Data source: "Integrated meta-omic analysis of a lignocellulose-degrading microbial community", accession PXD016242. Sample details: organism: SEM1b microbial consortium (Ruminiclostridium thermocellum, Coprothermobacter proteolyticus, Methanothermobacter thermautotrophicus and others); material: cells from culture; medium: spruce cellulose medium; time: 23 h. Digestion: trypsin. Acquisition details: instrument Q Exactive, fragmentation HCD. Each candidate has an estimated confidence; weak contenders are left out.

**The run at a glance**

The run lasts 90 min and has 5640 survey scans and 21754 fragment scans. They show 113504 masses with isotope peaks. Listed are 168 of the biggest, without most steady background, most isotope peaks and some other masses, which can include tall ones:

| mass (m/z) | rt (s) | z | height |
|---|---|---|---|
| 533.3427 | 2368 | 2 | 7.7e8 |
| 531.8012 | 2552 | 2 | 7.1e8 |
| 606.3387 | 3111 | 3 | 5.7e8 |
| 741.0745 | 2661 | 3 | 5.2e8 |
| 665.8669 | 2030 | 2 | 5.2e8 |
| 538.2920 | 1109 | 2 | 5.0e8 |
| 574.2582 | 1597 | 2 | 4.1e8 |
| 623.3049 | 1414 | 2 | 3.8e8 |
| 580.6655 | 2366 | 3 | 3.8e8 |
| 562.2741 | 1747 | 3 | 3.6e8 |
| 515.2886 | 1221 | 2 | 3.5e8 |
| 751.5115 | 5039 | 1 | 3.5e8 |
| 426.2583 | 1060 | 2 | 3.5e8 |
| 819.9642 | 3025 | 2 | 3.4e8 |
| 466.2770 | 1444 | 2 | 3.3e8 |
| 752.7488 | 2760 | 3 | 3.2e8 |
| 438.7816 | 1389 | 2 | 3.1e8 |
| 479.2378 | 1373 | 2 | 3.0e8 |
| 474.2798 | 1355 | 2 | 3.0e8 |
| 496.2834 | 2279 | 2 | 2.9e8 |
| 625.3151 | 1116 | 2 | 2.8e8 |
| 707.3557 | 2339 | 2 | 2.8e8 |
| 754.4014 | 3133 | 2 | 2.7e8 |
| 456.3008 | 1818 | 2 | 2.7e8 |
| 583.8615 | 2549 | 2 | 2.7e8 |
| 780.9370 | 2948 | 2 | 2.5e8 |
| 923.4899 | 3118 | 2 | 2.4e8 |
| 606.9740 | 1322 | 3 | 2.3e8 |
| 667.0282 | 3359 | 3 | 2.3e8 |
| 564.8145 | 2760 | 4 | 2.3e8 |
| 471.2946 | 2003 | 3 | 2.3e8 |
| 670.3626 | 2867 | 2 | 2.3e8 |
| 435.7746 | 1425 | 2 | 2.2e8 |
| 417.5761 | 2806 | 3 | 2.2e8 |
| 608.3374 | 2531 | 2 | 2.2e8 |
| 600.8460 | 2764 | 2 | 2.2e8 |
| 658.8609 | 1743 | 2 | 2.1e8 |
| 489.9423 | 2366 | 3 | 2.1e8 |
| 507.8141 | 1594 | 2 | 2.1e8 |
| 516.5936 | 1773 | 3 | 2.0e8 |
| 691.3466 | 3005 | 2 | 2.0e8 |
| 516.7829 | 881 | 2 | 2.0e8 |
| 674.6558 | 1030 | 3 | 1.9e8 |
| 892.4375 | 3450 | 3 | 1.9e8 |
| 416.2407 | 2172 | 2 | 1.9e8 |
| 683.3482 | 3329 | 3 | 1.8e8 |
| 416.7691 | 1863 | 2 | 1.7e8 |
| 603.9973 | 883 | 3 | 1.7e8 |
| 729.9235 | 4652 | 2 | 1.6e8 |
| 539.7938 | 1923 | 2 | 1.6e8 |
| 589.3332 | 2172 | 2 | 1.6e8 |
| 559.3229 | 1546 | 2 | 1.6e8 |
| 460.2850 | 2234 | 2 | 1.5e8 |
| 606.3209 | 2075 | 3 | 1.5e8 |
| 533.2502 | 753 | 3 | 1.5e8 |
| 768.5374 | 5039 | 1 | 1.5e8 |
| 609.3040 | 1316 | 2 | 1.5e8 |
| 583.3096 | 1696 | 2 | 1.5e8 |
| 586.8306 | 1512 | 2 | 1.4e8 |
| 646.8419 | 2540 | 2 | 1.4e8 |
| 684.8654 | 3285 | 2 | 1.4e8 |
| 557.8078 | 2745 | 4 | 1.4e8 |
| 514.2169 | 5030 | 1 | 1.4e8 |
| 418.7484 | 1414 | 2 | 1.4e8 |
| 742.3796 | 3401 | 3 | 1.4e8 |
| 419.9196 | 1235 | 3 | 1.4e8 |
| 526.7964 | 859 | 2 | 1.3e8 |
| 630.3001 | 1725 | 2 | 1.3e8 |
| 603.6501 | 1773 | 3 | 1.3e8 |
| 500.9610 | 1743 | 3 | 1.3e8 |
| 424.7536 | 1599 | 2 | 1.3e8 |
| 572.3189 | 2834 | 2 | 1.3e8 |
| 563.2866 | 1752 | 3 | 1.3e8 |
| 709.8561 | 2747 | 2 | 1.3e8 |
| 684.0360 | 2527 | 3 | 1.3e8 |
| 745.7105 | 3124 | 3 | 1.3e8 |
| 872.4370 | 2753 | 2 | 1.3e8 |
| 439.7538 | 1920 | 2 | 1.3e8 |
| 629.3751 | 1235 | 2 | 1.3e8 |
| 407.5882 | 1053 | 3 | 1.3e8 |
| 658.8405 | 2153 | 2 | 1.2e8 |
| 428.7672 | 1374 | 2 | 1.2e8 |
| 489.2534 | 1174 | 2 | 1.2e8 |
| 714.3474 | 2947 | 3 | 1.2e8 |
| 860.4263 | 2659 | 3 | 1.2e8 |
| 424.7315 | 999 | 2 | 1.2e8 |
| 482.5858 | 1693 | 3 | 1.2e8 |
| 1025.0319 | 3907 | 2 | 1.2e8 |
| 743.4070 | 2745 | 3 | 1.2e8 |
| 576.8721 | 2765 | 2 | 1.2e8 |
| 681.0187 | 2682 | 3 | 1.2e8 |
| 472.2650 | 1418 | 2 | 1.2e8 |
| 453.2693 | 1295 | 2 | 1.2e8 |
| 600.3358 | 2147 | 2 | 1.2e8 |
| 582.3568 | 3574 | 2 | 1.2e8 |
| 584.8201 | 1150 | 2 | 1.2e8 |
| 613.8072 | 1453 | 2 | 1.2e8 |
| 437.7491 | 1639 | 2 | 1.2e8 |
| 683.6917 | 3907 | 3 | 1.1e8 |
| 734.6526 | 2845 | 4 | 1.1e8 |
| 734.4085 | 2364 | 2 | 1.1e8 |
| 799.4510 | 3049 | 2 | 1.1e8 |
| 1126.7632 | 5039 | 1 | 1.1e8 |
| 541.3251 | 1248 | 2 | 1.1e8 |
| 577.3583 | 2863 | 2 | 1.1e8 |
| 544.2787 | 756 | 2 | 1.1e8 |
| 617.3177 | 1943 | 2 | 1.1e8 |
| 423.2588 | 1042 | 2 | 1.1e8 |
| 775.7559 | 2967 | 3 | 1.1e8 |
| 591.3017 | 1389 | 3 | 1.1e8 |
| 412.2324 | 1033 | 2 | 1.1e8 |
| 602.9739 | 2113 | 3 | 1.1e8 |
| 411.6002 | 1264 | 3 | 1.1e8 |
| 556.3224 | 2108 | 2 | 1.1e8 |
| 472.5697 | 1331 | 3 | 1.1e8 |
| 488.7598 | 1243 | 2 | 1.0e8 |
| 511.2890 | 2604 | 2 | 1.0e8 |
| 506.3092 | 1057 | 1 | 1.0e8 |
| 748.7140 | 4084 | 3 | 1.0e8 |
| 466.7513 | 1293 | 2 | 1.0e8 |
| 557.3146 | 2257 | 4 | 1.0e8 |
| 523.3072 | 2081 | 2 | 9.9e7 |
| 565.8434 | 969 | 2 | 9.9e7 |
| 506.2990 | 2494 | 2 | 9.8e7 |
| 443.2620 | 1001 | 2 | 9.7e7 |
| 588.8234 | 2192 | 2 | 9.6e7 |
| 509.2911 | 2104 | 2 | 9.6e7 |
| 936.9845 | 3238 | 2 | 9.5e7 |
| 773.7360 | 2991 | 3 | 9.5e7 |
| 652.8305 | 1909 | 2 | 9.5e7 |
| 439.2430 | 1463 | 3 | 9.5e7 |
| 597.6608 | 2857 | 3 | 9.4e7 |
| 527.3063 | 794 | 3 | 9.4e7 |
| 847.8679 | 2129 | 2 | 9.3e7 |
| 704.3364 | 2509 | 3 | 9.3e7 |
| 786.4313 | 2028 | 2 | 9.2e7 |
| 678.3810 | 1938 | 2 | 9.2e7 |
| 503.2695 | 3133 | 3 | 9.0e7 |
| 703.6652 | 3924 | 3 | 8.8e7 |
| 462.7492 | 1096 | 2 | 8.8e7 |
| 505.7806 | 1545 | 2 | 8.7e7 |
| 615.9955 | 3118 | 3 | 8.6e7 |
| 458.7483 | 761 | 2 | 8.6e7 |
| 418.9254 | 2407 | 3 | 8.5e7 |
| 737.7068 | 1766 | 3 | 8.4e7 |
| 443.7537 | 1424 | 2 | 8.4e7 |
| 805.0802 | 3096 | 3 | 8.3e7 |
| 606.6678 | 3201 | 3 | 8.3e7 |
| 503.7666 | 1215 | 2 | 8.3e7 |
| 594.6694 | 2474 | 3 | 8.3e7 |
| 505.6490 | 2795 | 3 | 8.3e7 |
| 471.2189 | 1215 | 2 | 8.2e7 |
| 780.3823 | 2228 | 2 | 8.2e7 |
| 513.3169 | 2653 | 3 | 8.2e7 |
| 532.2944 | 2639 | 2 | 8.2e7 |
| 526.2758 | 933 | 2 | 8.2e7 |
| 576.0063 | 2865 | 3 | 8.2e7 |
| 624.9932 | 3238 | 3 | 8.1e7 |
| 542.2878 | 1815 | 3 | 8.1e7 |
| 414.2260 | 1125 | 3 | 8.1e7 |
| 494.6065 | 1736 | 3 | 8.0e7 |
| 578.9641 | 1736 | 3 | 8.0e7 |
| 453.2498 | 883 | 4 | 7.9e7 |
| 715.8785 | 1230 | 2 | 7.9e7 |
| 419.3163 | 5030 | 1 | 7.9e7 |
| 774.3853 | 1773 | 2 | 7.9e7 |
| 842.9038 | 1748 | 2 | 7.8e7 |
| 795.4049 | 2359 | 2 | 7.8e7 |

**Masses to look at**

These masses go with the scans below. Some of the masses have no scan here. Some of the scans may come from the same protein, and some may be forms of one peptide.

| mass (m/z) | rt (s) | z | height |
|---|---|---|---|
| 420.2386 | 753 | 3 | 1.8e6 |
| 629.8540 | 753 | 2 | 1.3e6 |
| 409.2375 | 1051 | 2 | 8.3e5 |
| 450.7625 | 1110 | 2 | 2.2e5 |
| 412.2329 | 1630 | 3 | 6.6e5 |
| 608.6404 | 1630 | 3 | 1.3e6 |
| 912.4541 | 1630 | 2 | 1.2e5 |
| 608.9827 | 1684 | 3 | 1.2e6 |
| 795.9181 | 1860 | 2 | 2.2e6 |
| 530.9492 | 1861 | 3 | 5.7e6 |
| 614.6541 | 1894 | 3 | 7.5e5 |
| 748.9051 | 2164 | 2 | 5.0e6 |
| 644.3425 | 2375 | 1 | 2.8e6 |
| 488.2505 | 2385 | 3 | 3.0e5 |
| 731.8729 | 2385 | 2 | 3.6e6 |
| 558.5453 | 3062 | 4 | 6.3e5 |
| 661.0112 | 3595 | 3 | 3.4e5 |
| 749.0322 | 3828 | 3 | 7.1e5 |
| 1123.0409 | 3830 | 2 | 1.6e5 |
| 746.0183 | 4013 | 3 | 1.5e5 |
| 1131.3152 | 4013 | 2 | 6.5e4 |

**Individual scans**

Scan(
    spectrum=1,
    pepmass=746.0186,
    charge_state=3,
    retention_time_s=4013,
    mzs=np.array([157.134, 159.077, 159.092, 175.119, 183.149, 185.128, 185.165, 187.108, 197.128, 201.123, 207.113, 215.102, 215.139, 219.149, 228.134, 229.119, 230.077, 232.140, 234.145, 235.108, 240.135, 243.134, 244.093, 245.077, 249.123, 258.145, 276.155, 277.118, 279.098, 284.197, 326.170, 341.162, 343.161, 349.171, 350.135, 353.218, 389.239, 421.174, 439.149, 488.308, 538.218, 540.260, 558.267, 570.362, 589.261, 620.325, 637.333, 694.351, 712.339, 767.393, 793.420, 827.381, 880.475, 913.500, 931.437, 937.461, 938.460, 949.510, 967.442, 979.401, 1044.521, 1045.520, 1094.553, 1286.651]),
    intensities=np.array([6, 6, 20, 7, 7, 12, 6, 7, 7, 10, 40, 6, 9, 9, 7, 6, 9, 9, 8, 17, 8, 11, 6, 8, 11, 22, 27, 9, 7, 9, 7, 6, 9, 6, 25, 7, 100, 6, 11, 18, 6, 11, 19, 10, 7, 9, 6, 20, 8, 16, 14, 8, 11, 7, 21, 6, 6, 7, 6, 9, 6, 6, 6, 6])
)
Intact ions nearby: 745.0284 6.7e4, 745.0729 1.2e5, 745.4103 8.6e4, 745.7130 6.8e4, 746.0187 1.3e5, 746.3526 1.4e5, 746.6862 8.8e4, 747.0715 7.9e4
Hits:
  AYDASVQDELAFVTSC(triox)VLEK (0.40)
Protein: Homoserine dehydrogenase (Cthe_1376, A3DF79, Acetivibrio thermocellus), if the peptide is right
Ion assignments: a2 = 207.113 | b2 = 235.108 | y2-H2O = 258.145 | y2 = 276.155 | int VQD = 343.161 | b3 = 350.135 | y3 = 389.239 | b4 = 421.174 | int VTSC(triox) = 439.149 | y4 = 488.308 | b6-H2O = 589.261 | y7 = 827.381 | b9 = 979.401

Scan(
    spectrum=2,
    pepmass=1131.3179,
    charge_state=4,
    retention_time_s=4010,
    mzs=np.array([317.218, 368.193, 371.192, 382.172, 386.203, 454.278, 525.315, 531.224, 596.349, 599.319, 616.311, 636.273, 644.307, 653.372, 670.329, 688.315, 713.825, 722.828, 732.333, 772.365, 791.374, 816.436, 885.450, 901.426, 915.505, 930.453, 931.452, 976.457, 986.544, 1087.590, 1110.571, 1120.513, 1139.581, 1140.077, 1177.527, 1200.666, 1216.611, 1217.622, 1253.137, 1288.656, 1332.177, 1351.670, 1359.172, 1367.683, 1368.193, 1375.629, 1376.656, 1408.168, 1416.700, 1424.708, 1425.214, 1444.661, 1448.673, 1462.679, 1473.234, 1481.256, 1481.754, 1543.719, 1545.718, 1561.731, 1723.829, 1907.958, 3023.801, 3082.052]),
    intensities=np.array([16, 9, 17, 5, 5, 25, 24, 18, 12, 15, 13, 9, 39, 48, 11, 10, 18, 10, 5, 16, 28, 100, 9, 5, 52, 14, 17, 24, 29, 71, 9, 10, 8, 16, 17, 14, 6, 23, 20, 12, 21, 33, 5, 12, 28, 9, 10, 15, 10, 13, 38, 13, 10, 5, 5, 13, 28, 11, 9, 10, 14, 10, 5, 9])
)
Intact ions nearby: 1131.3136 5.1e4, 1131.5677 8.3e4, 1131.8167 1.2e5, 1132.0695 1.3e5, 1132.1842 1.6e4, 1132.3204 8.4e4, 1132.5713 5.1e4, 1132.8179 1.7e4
Hits: no reliable match

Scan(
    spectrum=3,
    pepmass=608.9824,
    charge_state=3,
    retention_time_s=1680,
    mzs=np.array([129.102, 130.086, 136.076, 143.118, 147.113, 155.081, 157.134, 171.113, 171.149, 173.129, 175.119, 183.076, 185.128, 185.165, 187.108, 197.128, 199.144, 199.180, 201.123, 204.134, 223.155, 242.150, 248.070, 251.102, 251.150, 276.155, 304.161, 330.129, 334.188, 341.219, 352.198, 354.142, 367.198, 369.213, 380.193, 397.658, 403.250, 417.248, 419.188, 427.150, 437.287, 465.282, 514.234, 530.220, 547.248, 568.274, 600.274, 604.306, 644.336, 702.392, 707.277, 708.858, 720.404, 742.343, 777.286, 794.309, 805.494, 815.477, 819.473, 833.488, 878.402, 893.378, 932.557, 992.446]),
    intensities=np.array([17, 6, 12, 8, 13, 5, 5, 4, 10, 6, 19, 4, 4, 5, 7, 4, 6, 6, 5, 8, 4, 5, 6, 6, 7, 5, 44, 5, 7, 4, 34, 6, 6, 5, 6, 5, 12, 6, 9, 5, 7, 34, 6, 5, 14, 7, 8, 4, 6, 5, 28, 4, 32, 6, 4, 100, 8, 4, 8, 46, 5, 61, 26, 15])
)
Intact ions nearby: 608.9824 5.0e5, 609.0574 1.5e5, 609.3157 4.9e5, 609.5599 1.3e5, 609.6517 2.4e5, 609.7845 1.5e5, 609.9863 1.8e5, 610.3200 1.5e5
Hits:
  ITHIPTGIVVSC(cam)QDER (0.99)
Protein: Peptide chain release factor 1 (prfA, I4BVJ4, Acetomicrobium mobile)
Ion assignments: int GI-CO = 143.118 | int GI = 171.113 | int VV-CO = 171.149 | y1 = 175.119 | int VS = 187.108 | b2-H2O = 197.128 | int VV = 199.144 | int HI-CO = 223.155 | int SC(cam) = 248.070 | int HI = 251.150 | y2 = 304.161 | b3-H2O = 334.188 | b3 = 352.198 | y5++ = 354.142 | int IPTG = 369.213 | y6++ = 397.658 | b8++ = 417.248 | y3 = 419.188 | a4 = 437.287 | b4 = 465.282 | y4-NH3 = 530.220 | y4 = 547.248 | b7-H2O = 702.392 | y5 = 707.277 | b7 = 720.404 | y6-NH3 = 777.286 | y6 = 794.309 | a8 = 805.494 | b8-H2O = 815.477 | b8 = 833.488 | y7 = 893.378 | b9 = 932.557 | y8 = 992.446

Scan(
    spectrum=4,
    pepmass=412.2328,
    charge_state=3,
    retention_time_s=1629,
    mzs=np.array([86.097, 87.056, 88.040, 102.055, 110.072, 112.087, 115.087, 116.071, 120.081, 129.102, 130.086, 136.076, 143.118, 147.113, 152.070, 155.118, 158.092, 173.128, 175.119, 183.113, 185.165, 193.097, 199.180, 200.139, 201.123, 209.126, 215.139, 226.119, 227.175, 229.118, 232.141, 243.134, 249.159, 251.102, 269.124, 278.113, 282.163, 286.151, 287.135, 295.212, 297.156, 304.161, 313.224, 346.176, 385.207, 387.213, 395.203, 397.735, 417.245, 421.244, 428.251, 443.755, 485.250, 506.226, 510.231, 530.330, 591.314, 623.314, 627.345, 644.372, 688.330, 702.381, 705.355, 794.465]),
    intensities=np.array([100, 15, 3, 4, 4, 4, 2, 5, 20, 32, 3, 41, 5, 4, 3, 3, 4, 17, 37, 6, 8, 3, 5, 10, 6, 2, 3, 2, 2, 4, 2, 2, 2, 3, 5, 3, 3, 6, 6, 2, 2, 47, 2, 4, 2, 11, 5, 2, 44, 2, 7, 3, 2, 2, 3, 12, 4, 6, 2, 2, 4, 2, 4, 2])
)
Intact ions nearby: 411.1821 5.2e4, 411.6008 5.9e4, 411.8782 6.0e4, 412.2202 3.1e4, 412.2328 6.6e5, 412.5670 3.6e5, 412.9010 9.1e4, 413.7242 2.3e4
Hits: no confident match

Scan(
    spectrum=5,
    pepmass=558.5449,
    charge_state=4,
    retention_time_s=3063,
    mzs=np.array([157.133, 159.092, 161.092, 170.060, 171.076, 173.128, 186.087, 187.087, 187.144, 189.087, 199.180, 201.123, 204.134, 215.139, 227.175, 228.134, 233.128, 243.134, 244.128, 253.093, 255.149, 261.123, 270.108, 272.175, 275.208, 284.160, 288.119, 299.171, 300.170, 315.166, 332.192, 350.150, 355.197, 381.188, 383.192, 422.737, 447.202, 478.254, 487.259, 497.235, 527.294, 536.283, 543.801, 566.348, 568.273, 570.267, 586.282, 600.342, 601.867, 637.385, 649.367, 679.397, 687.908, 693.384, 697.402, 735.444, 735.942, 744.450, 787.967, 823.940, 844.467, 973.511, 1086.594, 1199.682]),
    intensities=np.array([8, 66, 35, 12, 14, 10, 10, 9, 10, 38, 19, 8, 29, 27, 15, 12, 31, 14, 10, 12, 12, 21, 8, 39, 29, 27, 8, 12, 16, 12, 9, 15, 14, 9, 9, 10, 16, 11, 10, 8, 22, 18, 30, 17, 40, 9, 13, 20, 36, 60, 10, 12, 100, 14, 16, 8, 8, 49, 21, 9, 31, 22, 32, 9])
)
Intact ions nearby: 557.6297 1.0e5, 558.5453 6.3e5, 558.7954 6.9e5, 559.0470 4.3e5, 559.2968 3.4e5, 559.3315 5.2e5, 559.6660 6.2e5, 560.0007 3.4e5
Hits:
  ESALNAPYWILEFGIHDKK (0.99)
Protein: MurF, putative (COPRO5265_0672, B5Y8C3, Coprothermobacter proteolyticus)
Ion assignments: imm W = 159.092 | a2 = 189.087 | b3-H2O = 270.108 | y2 = 275.208 | b3 = 288.119 | int ALN = 299.171 | int HDK = 381.188 | b4-H2O = 383.192 | y7++ = 422.737 | int PYW = 447.202 | y8-H2O++ = 478.254 | y8++ = 487.259 | b5-H2O = 497.235 | y4 = 527.294 | y9++ = 543.801 | b6-H2O = 568.273 | b6 = 586.282 | y10++ = 600.342 | y11++ = 693.384 | y6 = 697.402 | y7 = 844.467 | y8 = 973.511 | y9 = 1086.594 | y10 = 1199.682

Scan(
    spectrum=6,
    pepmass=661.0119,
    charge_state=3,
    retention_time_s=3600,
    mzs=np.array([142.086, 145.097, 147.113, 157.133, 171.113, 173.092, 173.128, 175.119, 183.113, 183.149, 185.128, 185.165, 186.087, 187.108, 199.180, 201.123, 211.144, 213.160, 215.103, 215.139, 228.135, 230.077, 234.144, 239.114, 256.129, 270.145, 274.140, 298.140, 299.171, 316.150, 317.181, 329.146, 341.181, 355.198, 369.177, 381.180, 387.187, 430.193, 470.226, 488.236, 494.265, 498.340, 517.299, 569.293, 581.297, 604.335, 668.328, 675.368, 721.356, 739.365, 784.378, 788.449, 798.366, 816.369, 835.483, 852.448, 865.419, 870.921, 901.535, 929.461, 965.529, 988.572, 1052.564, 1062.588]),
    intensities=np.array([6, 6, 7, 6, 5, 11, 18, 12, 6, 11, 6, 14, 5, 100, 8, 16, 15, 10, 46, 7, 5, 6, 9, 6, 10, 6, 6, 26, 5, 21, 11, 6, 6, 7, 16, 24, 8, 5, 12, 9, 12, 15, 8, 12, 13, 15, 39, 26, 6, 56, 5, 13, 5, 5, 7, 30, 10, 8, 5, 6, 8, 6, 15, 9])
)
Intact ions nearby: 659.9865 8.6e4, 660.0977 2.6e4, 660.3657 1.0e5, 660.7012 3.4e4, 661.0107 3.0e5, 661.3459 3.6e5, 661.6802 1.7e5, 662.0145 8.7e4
Hits:
  DVTGTVENISLIAASIM(diox)SK (0.85)
Protein: Pyrimidine-nucleoside phosphorylase (pdp, L7VRC3, Thermoclostridium stercorarium)
Ion assignments: y1 = 147.113 | int IA-CO = 157.133 | int VT-CO = 173.128 | int VT-H2O = 183.113 | int IA = 185.128 | a2 = 187.108 | int VT = 201.123 | b2 = 215.103 | int NI = 228.135 | y2 = 234.144 | b3-H2O = 298.140 | b3 = 316.150 | int GTVE = 387.187 | y6 = 668.328 | y7-H2O = 721.356 | y7 = 739.365 | b8-H2O = 798.366 | b8 = 816.369 | y8 = 852.448 | b9 = 929.461 | y9 = 965.529 | y10 = 1052.564

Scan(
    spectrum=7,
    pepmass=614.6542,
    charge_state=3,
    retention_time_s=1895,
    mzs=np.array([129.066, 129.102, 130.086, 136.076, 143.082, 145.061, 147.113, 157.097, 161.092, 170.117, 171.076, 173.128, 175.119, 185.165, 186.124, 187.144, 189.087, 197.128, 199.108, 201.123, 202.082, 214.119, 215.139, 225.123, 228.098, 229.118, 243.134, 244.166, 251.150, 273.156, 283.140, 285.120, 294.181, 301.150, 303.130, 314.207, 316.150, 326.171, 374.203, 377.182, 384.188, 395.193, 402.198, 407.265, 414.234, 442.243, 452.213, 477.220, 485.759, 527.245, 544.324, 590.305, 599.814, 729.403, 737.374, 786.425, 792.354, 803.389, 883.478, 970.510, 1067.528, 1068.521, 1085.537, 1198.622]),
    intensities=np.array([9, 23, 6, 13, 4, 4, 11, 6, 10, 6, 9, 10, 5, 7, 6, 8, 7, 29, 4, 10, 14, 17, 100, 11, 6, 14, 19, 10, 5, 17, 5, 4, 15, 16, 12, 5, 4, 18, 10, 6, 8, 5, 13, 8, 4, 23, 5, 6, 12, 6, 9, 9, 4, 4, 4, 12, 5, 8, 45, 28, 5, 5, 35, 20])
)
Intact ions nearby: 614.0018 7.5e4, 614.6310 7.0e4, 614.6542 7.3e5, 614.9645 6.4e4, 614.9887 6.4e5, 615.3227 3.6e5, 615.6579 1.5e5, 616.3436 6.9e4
Hits:
  EITSGGVIDSPGNAHLFK (0.99)
Protein: Pyruvate ferredoxin/flavodoxin oxidoreductase, delta subunit (Cthe_2391, A3DI14, Acetivibrio thermocellus)
Ion assignments: y1-H2O = 129.102 | y1-NH3 = 130.086 | int SG = 145.061 | y1 = 147.113 | int GV = 157.097 | int TS-CO = 161.092 | int TS-H2O = 171.076 | int TS = 189.087 | int ID-CO = 201.123 | int SGG = 202.082 | int GGV = 214.119 | a2 = 215.139 | b2-H2O = 225.123 | int ID = 229.118 | b2 = 243.134 | int HL = 251.150 | y2 = 294.181 | int SGGV = 301.150 | int TSGG = 303.130 | int IDS = 316.150 | b3-H2O = 326.171 | y3 = 407.265 | y8++ = 442.243 | int PGNAH = 477.220 | y9++ = 485.759 | b6-H2O = 527.245 | y4 = 544.324 | int PGNAHL = 590.305 | y11++ = 599.814 | y6 = 729.403 | y7 = 786.425 | y8 = 883.478 | y9 = 970.510 | y10-H2O = 1067.528 | y10 = 1085.537 | y11 = 1198.622

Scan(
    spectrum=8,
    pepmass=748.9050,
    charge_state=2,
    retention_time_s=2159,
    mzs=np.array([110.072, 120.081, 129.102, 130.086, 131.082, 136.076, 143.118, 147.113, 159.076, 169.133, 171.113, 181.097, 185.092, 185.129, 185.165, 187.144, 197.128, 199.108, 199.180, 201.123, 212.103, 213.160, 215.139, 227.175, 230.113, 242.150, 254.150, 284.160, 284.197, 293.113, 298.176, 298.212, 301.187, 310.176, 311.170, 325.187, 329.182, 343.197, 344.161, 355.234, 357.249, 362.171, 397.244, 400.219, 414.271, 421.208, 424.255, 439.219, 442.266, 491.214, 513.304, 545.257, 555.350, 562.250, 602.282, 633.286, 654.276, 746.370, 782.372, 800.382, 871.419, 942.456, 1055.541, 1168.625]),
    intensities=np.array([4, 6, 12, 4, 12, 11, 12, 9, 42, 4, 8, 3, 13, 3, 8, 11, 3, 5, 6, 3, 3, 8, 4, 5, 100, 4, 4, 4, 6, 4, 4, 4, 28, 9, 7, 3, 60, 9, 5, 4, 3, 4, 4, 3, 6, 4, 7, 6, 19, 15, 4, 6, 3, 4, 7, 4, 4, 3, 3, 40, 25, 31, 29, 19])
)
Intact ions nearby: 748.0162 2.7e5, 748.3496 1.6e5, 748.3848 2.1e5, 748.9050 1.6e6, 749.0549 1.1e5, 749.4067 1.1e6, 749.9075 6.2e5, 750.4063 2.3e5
Hits:
  SAGIIIAAPTYEYK (0.99)
Protein: Flavorubredoxin (SAMN05660923_02885, A0A1H3EFA0, Tepidimicrobium xylanilyticum)
Ion assignments: y1-H2O = 129.102 | y1-NH3 = 130.086 | a2 = 131.082 | imm Y = 136.076 | int GI-CO = 143.118 | y1 = 147.113 | b2 = 159.076 | int GI = 171.113 | int PT-H2O = 181.097 | int IA = 185.129 | int PT = 199.108 | int II-CO = 199.180 | int II = 227.175 | int AGI = 242.150 | int GII = 284.197 | int YE = 293.113 | int IIA = 298.212 | a4 = 301.187 | y2 = 310.176 | b4-H2O = 311.170 | b4 = 329.182 | int PTY-H2O = 344.161 | int AGII = 355.234 | int PTY = 362.171 | a5 = 414.271 | y3-H2O = 421.208 | b5-H2O = 424.255 | y3 = 439.219 | b5 = 442.266 | int PTYE = 491.214 | b6 = 555.350 | y4 = 602.282 | int PTYEY = 654.276 | y6-H2O = 782.372 | y6 = 800.382 | y7 = 871.419 | y8 = 942.456 | y9 = 1055.541 | y10 = 1168.625

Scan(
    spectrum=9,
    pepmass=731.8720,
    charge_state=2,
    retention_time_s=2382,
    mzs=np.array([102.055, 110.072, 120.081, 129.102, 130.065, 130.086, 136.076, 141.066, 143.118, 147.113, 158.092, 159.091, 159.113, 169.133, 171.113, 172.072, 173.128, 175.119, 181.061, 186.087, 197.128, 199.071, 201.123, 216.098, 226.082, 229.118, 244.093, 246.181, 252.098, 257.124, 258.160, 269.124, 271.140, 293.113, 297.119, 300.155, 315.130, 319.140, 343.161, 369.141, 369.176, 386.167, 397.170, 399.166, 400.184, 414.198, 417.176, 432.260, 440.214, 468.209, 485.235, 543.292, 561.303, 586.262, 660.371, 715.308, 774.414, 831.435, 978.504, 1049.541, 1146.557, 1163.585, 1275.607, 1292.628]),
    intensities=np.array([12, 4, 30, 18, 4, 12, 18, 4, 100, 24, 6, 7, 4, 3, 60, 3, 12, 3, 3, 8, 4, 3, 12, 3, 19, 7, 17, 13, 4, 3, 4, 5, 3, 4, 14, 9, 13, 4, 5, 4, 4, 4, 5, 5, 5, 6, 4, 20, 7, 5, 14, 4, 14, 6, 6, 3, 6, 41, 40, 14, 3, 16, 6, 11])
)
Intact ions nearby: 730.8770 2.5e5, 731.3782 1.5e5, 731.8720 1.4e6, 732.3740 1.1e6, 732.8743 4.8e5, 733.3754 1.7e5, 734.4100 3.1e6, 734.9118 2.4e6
Hits:
  AVENAFGNVEWVK (0.99)
Protein: Homoserine dehydrogenase (Cthe_1376, A3DF79, Acetivibrio thermocellus)
Ion assignments: imm E = 102.055 | imm F = 120.081 | y1-H2O = 129.102 | y1-NH3 = 130.086 | a2 = 143.118 | y1 = 147.113 | int NA-CO = 158.092 | imm W = 159.091 | b2 = 171.113 | int GN = 172.072 | int NA = 186.087 | int VE-CO = 201.123 | int EN-CO = 216.098 | int EN-H2O = 226.082 | int VE = 229.118 | int EN = 244.093 | y2 = 246.181 | int GNV = 271.140 | int ENA-H2O = 297.119 | b3 = 300.155 | int ENA = 315.130 | int FGN = 319.140 | int VEN = 343.161 | b4-NH3 = 397.170 | int GNVE = 400.184 | b4 = 414.198 | y3 = 432.260 | b5-NH3 = 468.209 | b5 = 485.235 | y4-H2O = 543.292 | y4 = 561.303 | y5 = 660.371 | y6 = 774.414 | y7 = 831.435 | y8 = 978.504 | y9 = 1049.541 | y10-NH3 = 1146.557 | y10 = 1163.585 | y11-NH3 = 1275.607 | y11 = 1292.628

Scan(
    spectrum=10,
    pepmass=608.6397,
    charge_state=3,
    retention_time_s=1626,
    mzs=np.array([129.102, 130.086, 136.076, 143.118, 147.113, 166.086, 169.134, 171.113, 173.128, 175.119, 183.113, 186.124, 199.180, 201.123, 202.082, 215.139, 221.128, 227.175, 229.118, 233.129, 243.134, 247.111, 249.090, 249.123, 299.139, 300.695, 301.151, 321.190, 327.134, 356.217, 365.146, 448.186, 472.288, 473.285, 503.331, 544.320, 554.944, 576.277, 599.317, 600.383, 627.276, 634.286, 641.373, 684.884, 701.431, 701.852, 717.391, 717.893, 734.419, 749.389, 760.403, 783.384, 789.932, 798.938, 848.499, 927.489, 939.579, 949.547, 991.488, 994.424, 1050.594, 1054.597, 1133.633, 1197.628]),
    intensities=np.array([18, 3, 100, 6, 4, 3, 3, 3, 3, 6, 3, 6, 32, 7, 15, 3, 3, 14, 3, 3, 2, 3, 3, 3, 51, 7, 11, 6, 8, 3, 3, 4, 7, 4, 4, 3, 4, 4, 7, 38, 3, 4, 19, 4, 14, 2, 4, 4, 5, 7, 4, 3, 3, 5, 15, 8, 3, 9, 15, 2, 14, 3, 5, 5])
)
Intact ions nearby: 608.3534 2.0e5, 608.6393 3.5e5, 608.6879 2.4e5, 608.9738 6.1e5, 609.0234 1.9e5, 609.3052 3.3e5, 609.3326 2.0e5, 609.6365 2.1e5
Hits:
  YYSNVM(ox)TTFTPSLRK (0.99)
Protein: Flavorubredoxin (SAMN05660923_02885, A0A1H3EFA0, Tepidimicrobium xylanilyticum)
Ion assignments: y1-H2O = 129.102 | y1-NH3 = 130.086 | imm Y = 136.076 | y1 = 147.113 | int SL-CO = 173.128 | int SL-H2O = 183.113 | int SL = 201.123 | int SN = 202.082 | int TF-CO = 221.128 | int VM(ox) = 247.111 | int M(ox)T = 249.090 | int TF = 249.123 | a2 = 299.139 | y5++ = 300.695 | int SNV = 301.151 | b2 = 327.134 | int YSN = 365.146 | int SNVM(ox) = 448.186 | y4 = 503.331 | y10++ = 599.317 | y5 = 600.383 | b5 = 627.276 | y6 = 701.431 | y13-CH4SO++ = 717.391 | y13-CH4SO++ M+1 = 717.893 | y13++ = 749.389 | y7 = 848.499 | y8 = 949.547 | y9 = 1050.594 | y10-CH4SO = 1133.633 | y10 = 1197.628

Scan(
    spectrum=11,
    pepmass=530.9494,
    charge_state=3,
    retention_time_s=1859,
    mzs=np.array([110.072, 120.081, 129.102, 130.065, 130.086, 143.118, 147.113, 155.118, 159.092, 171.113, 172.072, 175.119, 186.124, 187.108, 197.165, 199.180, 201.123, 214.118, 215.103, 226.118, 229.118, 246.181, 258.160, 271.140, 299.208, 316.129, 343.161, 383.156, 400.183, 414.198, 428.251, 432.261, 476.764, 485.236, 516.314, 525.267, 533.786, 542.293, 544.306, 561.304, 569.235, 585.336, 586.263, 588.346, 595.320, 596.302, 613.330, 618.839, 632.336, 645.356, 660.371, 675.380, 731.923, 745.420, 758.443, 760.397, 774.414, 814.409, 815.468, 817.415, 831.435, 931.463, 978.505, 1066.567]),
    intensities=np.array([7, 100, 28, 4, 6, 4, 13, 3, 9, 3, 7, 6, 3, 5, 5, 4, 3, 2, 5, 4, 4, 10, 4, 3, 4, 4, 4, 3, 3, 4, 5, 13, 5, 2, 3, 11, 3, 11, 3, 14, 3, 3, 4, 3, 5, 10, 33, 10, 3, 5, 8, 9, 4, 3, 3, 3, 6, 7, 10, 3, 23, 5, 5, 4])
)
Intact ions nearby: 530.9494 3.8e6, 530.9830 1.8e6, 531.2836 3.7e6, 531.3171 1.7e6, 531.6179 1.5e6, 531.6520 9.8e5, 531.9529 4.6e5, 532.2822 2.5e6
Relative to scan 9, the neutral mass is about 128.10 Da heavier. Shared peaks include scan 9's y1, y2, y3, y4, y5, y6, y7 and y8. Shifted by that mass: scan 9's b2 to 299.208 (b3 here), b3 to 428.251 (b4 here), b4 to 542.293 (b5 here), b5 to 613.330 (b6 here).
Hits:
  KAVENAFGNVEWVK (0.99)
Protein: Homoserine dehydrogenase (Cthe_1376, A3DF79, Acetivibrio thermocellus)
Ion assignments: imm F = 120.081 | y1-H2O = 129.102 | y1-NH3 = 130.086 | int AV-CO = 143.118 | y1 = 147.113 | imm W = 159.092 | int AV = 171.113 | int GN = 172.072 | int NV-CO = 186.124 | int VE-CO = 201.123 | int NV = 214.118 | int VE = 229.118 | y2 = 246.181 | int GNV = 271.140 | b3 = 299.208 | int EW = 316.129 | int VEN = 343.161 | int GNVE = 400.183 | int AVEN = 414.198 | b4 = 428.251 | y3 = 432.261 | b5 = 542.293 | y4 = 561.304 | a6 = 585.336 | b6-H2O = 595.320 | b6-NH3 = 596.302 | b6 = 613.330 | y5 = 660.371 | b7 = 760.397 | y6 = 774.414 | y7-NH3 = 814.409 | b8 = 817.415 | y7 = 831.435 | b9 = 931.463 | y8 = 978.505
Likely co-fragmented peptide: KLIGLGGHGLEIVER/3 at m/z 530.98, with y1 = 175.119 | y4 = 516.314 | y5 = 645.356 | y6 = 758.443 | y10 = 1066.567

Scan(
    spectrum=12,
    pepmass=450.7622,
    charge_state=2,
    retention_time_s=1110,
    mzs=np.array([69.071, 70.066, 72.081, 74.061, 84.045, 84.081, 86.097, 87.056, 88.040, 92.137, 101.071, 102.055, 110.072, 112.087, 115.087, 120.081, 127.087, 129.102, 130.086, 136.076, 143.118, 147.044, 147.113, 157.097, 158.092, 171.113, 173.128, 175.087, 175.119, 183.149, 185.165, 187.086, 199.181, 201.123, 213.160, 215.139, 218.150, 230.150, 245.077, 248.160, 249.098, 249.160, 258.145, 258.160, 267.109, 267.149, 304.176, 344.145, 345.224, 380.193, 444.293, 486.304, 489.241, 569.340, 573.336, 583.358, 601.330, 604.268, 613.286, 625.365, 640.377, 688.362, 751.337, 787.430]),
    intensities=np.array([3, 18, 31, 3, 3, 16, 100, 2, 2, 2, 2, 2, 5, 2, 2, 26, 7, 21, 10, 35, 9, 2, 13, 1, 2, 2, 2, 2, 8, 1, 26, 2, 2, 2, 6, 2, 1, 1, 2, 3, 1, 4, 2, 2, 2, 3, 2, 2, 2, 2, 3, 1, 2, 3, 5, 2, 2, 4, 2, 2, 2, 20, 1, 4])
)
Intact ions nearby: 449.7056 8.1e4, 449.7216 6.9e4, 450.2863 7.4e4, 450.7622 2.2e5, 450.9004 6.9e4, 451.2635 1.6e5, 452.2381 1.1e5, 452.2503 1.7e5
Hits:
  IVDEVVAR (0.95)
Protein: Uncharacterized protein (Cthe_2763, A3DJ33, Acetivibrio thermocellus)
Ion assignments: imm V = 72.081 | imm E-H2O = 84.045 | imm L/I = 86.097 | imm D = 88.040 | imm E = 102.055 | imm R-NH3 = 112.087 | int VA-CO = 143.118 | y1-NH3 = 158.092 | int VA = 171.113 | y1 = 175.119 | a2 = 185.165 | b2 = 213.160 | int DE = 245.077 | int VDE = 344.145 | y3 = 345.224 | y4 = 444.293 | y5 = 573.336 | y6 = 688.362 | y7 = 787.430

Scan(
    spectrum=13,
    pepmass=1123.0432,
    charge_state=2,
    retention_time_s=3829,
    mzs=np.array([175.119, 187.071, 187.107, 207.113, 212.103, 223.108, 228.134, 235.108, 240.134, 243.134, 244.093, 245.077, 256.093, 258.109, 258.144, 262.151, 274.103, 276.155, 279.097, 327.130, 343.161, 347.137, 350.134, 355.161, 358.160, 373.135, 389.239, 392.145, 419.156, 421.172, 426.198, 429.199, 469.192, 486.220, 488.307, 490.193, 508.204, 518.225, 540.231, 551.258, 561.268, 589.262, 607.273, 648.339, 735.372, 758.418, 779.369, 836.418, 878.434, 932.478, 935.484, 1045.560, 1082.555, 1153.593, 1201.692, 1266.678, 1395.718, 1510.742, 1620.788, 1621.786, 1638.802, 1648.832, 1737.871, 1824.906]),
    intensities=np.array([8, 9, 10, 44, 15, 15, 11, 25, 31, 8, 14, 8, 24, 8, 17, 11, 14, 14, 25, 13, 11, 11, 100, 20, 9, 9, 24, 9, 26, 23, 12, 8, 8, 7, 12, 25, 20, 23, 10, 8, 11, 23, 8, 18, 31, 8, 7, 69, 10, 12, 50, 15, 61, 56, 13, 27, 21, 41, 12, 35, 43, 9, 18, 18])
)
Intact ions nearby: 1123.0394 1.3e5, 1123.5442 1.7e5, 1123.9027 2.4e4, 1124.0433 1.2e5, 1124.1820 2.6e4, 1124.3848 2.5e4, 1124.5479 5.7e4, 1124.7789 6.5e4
Hits:
  AYDASVQDELAFVTSC(cam)VLEK (0.99)
Protein: Homoserine dehydrogenase (Cthe_1376, A3DF79, Acetivibrio thermocellus)
Ion assignments: int DA = 187.071 | int SV = 187.107 | a2 = 207.113 | int VQ = 228.134 | b2 = 235.108 | int EL = 243.134 | int QD = 244.093 | int DE = 245.077 | int DAS-H2O = 256.093 | y2-H2O = 258.144 | int DAS = 274.103 | y2 = 276.155 | int YD = 279.097 | int VQD = 343.161 | int SC(cam)V = 347.137 | b3 = 350.134 | int DEL = 358.160 | int QDE = 373.135 | y3 = 389.239 | b4 = 421.172 | int DELA = 429.199 | int QDEL = 486.220 | y4 = 488.307 | b5-H2O = 490.193 | b5 = 508.204 | b6-H2O = 589.262 | b6 = 607.273 | y5 = 648.339 | y6 = 735.372 | y7 = 836.418 | y8 = 935.484 | y9 = 1082.555 | y10 = 1153.593 | y11 = 1266.678 | y12 = 1395.718 | y13 = 1510.742 | y14-H2O = 1620.788 | y14-NH3 = 1621.786 | y14 = 1638.802 | y15 = 1737.871 | y16 = 1824.906

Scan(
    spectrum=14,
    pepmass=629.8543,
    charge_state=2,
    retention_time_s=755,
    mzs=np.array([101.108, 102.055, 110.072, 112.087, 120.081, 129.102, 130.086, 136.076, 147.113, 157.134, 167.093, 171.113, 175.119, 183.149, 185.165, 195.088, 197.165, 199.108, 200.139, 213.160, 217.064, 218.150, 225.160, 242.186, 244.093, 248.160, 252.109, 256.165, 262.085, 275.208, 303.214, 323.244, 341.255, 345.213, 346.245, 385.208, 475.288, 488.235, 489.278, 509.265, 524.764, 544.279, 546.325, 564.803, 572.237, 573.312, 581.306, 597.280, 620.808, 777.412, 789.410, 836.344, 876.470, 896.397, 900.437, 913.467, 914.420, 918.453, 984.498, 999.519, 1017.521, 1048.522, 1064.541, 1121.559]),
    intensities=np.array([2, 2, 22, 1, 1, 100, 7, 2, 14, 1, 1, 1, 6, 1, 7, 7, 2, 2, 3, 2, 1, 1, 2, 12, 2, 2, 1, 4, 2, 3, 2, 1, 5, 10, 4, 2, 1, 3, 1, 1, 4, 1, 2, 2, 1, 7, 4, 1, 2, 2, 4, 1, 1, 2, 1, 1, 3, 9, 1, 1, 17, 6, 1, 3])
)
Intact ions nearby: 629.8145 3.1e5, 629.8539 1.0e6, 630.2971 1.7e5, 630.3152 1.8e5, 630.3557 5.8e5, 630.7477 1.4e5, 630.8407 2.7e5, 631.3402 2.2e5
Hits:
  LKVENEAEAKK (0.99)
Protein: Homoserine dehydrogenase (Cthe_1376, A3DF79, Acetivibrio thermocellus)
Ion assignments: imm K = 101.108 | imm E = 102.055 | y1-H2O = 129.102 | y1-NH3 = 130.086 | y1 = 147.113 | b2-NH3 = 225.160 | b2 = 242.186 | y2 = 275.208 | b3-H2O = 323.244 | b3 = 341.255 | y3 = 346.245 | y4 = 475.288 | y9++ = 509.265 | y5 = 546.325 | y10-NH3++ = 564.803 | y10++ = 573.312 | y7 = 789.410 | y8-H2O = 900.437 | b8 = 913.467 | y8 = 918.453 | b9 = 984.498 | y9-H2O = 999.519 | y9 = 1017.521

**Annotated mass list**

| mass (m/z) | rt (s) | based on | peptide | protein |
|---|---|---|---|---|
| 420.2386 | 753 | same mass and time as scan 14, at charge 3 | LKVENEAEAKK | Homoserine dehydrogenase (A3DF79) |
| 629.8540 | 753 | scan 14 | LKVENEAEAKK | Homoserine dehydrogenase (A3DF79) |
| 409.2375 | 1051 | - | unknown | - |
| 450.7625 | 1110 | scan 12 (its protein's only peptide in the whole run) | IVDEVVAR | Uncharacterized protein (A3DJ33) (rests on one peptide) |
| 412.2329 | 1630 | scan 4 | unknown | - |
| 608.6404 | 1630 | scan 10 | YYSNVM(ox)TTFTPSLRK | Flavorubredoxin (A0A1H3EFA0) |
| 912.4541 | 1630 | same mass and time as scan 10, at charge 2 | YYSNVM(ox)TTFTPSLRK | Flavorubredoxin (A0A1H3EFA0) |
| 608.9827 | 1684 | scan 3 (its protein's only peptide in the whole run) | ITHIPTGIVVSC(cam)QDER | prfA (rests on one peptide) |
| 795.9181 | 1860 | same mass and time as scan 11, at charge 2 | KAVENAFGNVEWVK | Homoserine dehydrogenase (A3DF79) |
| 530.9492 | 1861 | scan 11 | KAVENAFGNVEWVK | Homoserine dehydrogenase (A3DF79) |
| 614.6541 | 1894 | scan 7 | EITSGGVIDSPGNAHLFK | Pyruvate ferredoxin/flavodoxin oxidoreductase, delta subunit (A3DI14) |
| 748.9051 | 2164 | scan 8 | SAGIIIAAPTYEYK | Flavorubredoxin (A0A1H3EFA0) |
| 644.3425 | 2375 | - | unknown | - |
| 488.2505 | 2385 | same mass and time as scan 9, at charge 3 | AVENAFGNVEWVK | Homoserine dehydrogenase (A3DF79) |
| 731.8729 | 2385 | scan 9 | AVENAFGNVEWVK | Homoserine dehydrogenase (A3DF79) |
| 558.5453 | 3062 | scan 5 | ESALNAPYWILEFGIHDKK | MurF, putative (B5Y8C3) |
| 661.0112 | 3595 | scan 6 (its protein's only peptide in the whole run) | DVTGTVENISLIAASIM(diox)SK | pdp (rests on one peptide) |
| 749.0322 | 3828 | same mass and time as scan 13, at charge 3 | AYDASVQDELAFVTSC(cam)VLEK | Homoserine dehydrogenase (A3DF79) |
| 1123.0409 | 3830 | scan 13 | AYDASVQDELAFVTSC(cam)VLEK | Homoserine dehydrogenase (A3DF79) |
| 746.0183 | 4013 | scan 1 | AYDASVQDELAFVTSC(triox)VLEK (only a guess) | Homoserine dehydrogenase (A3DF79), if the peptide is right |
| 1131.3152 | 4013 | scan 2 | unknown | - |

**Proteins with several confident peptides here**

- Scans 8 and 10: 2 peptides of Flavorubredoxin (SAMN05660923_02885, A0A1H3EFA0, Tepidimicrobium xylanilyticum). These scans cover residues 198-212 and 308-321 of its 407 residues.
- Scans 9, 11, 13 and 14: 4 peptides of Homoserine dehydrogenase (Cthe_1376, A3DF79, Acetivibrio thermocellus). These scans cover residues 346-389 of its 415 residues. Scan 1 may belong here too.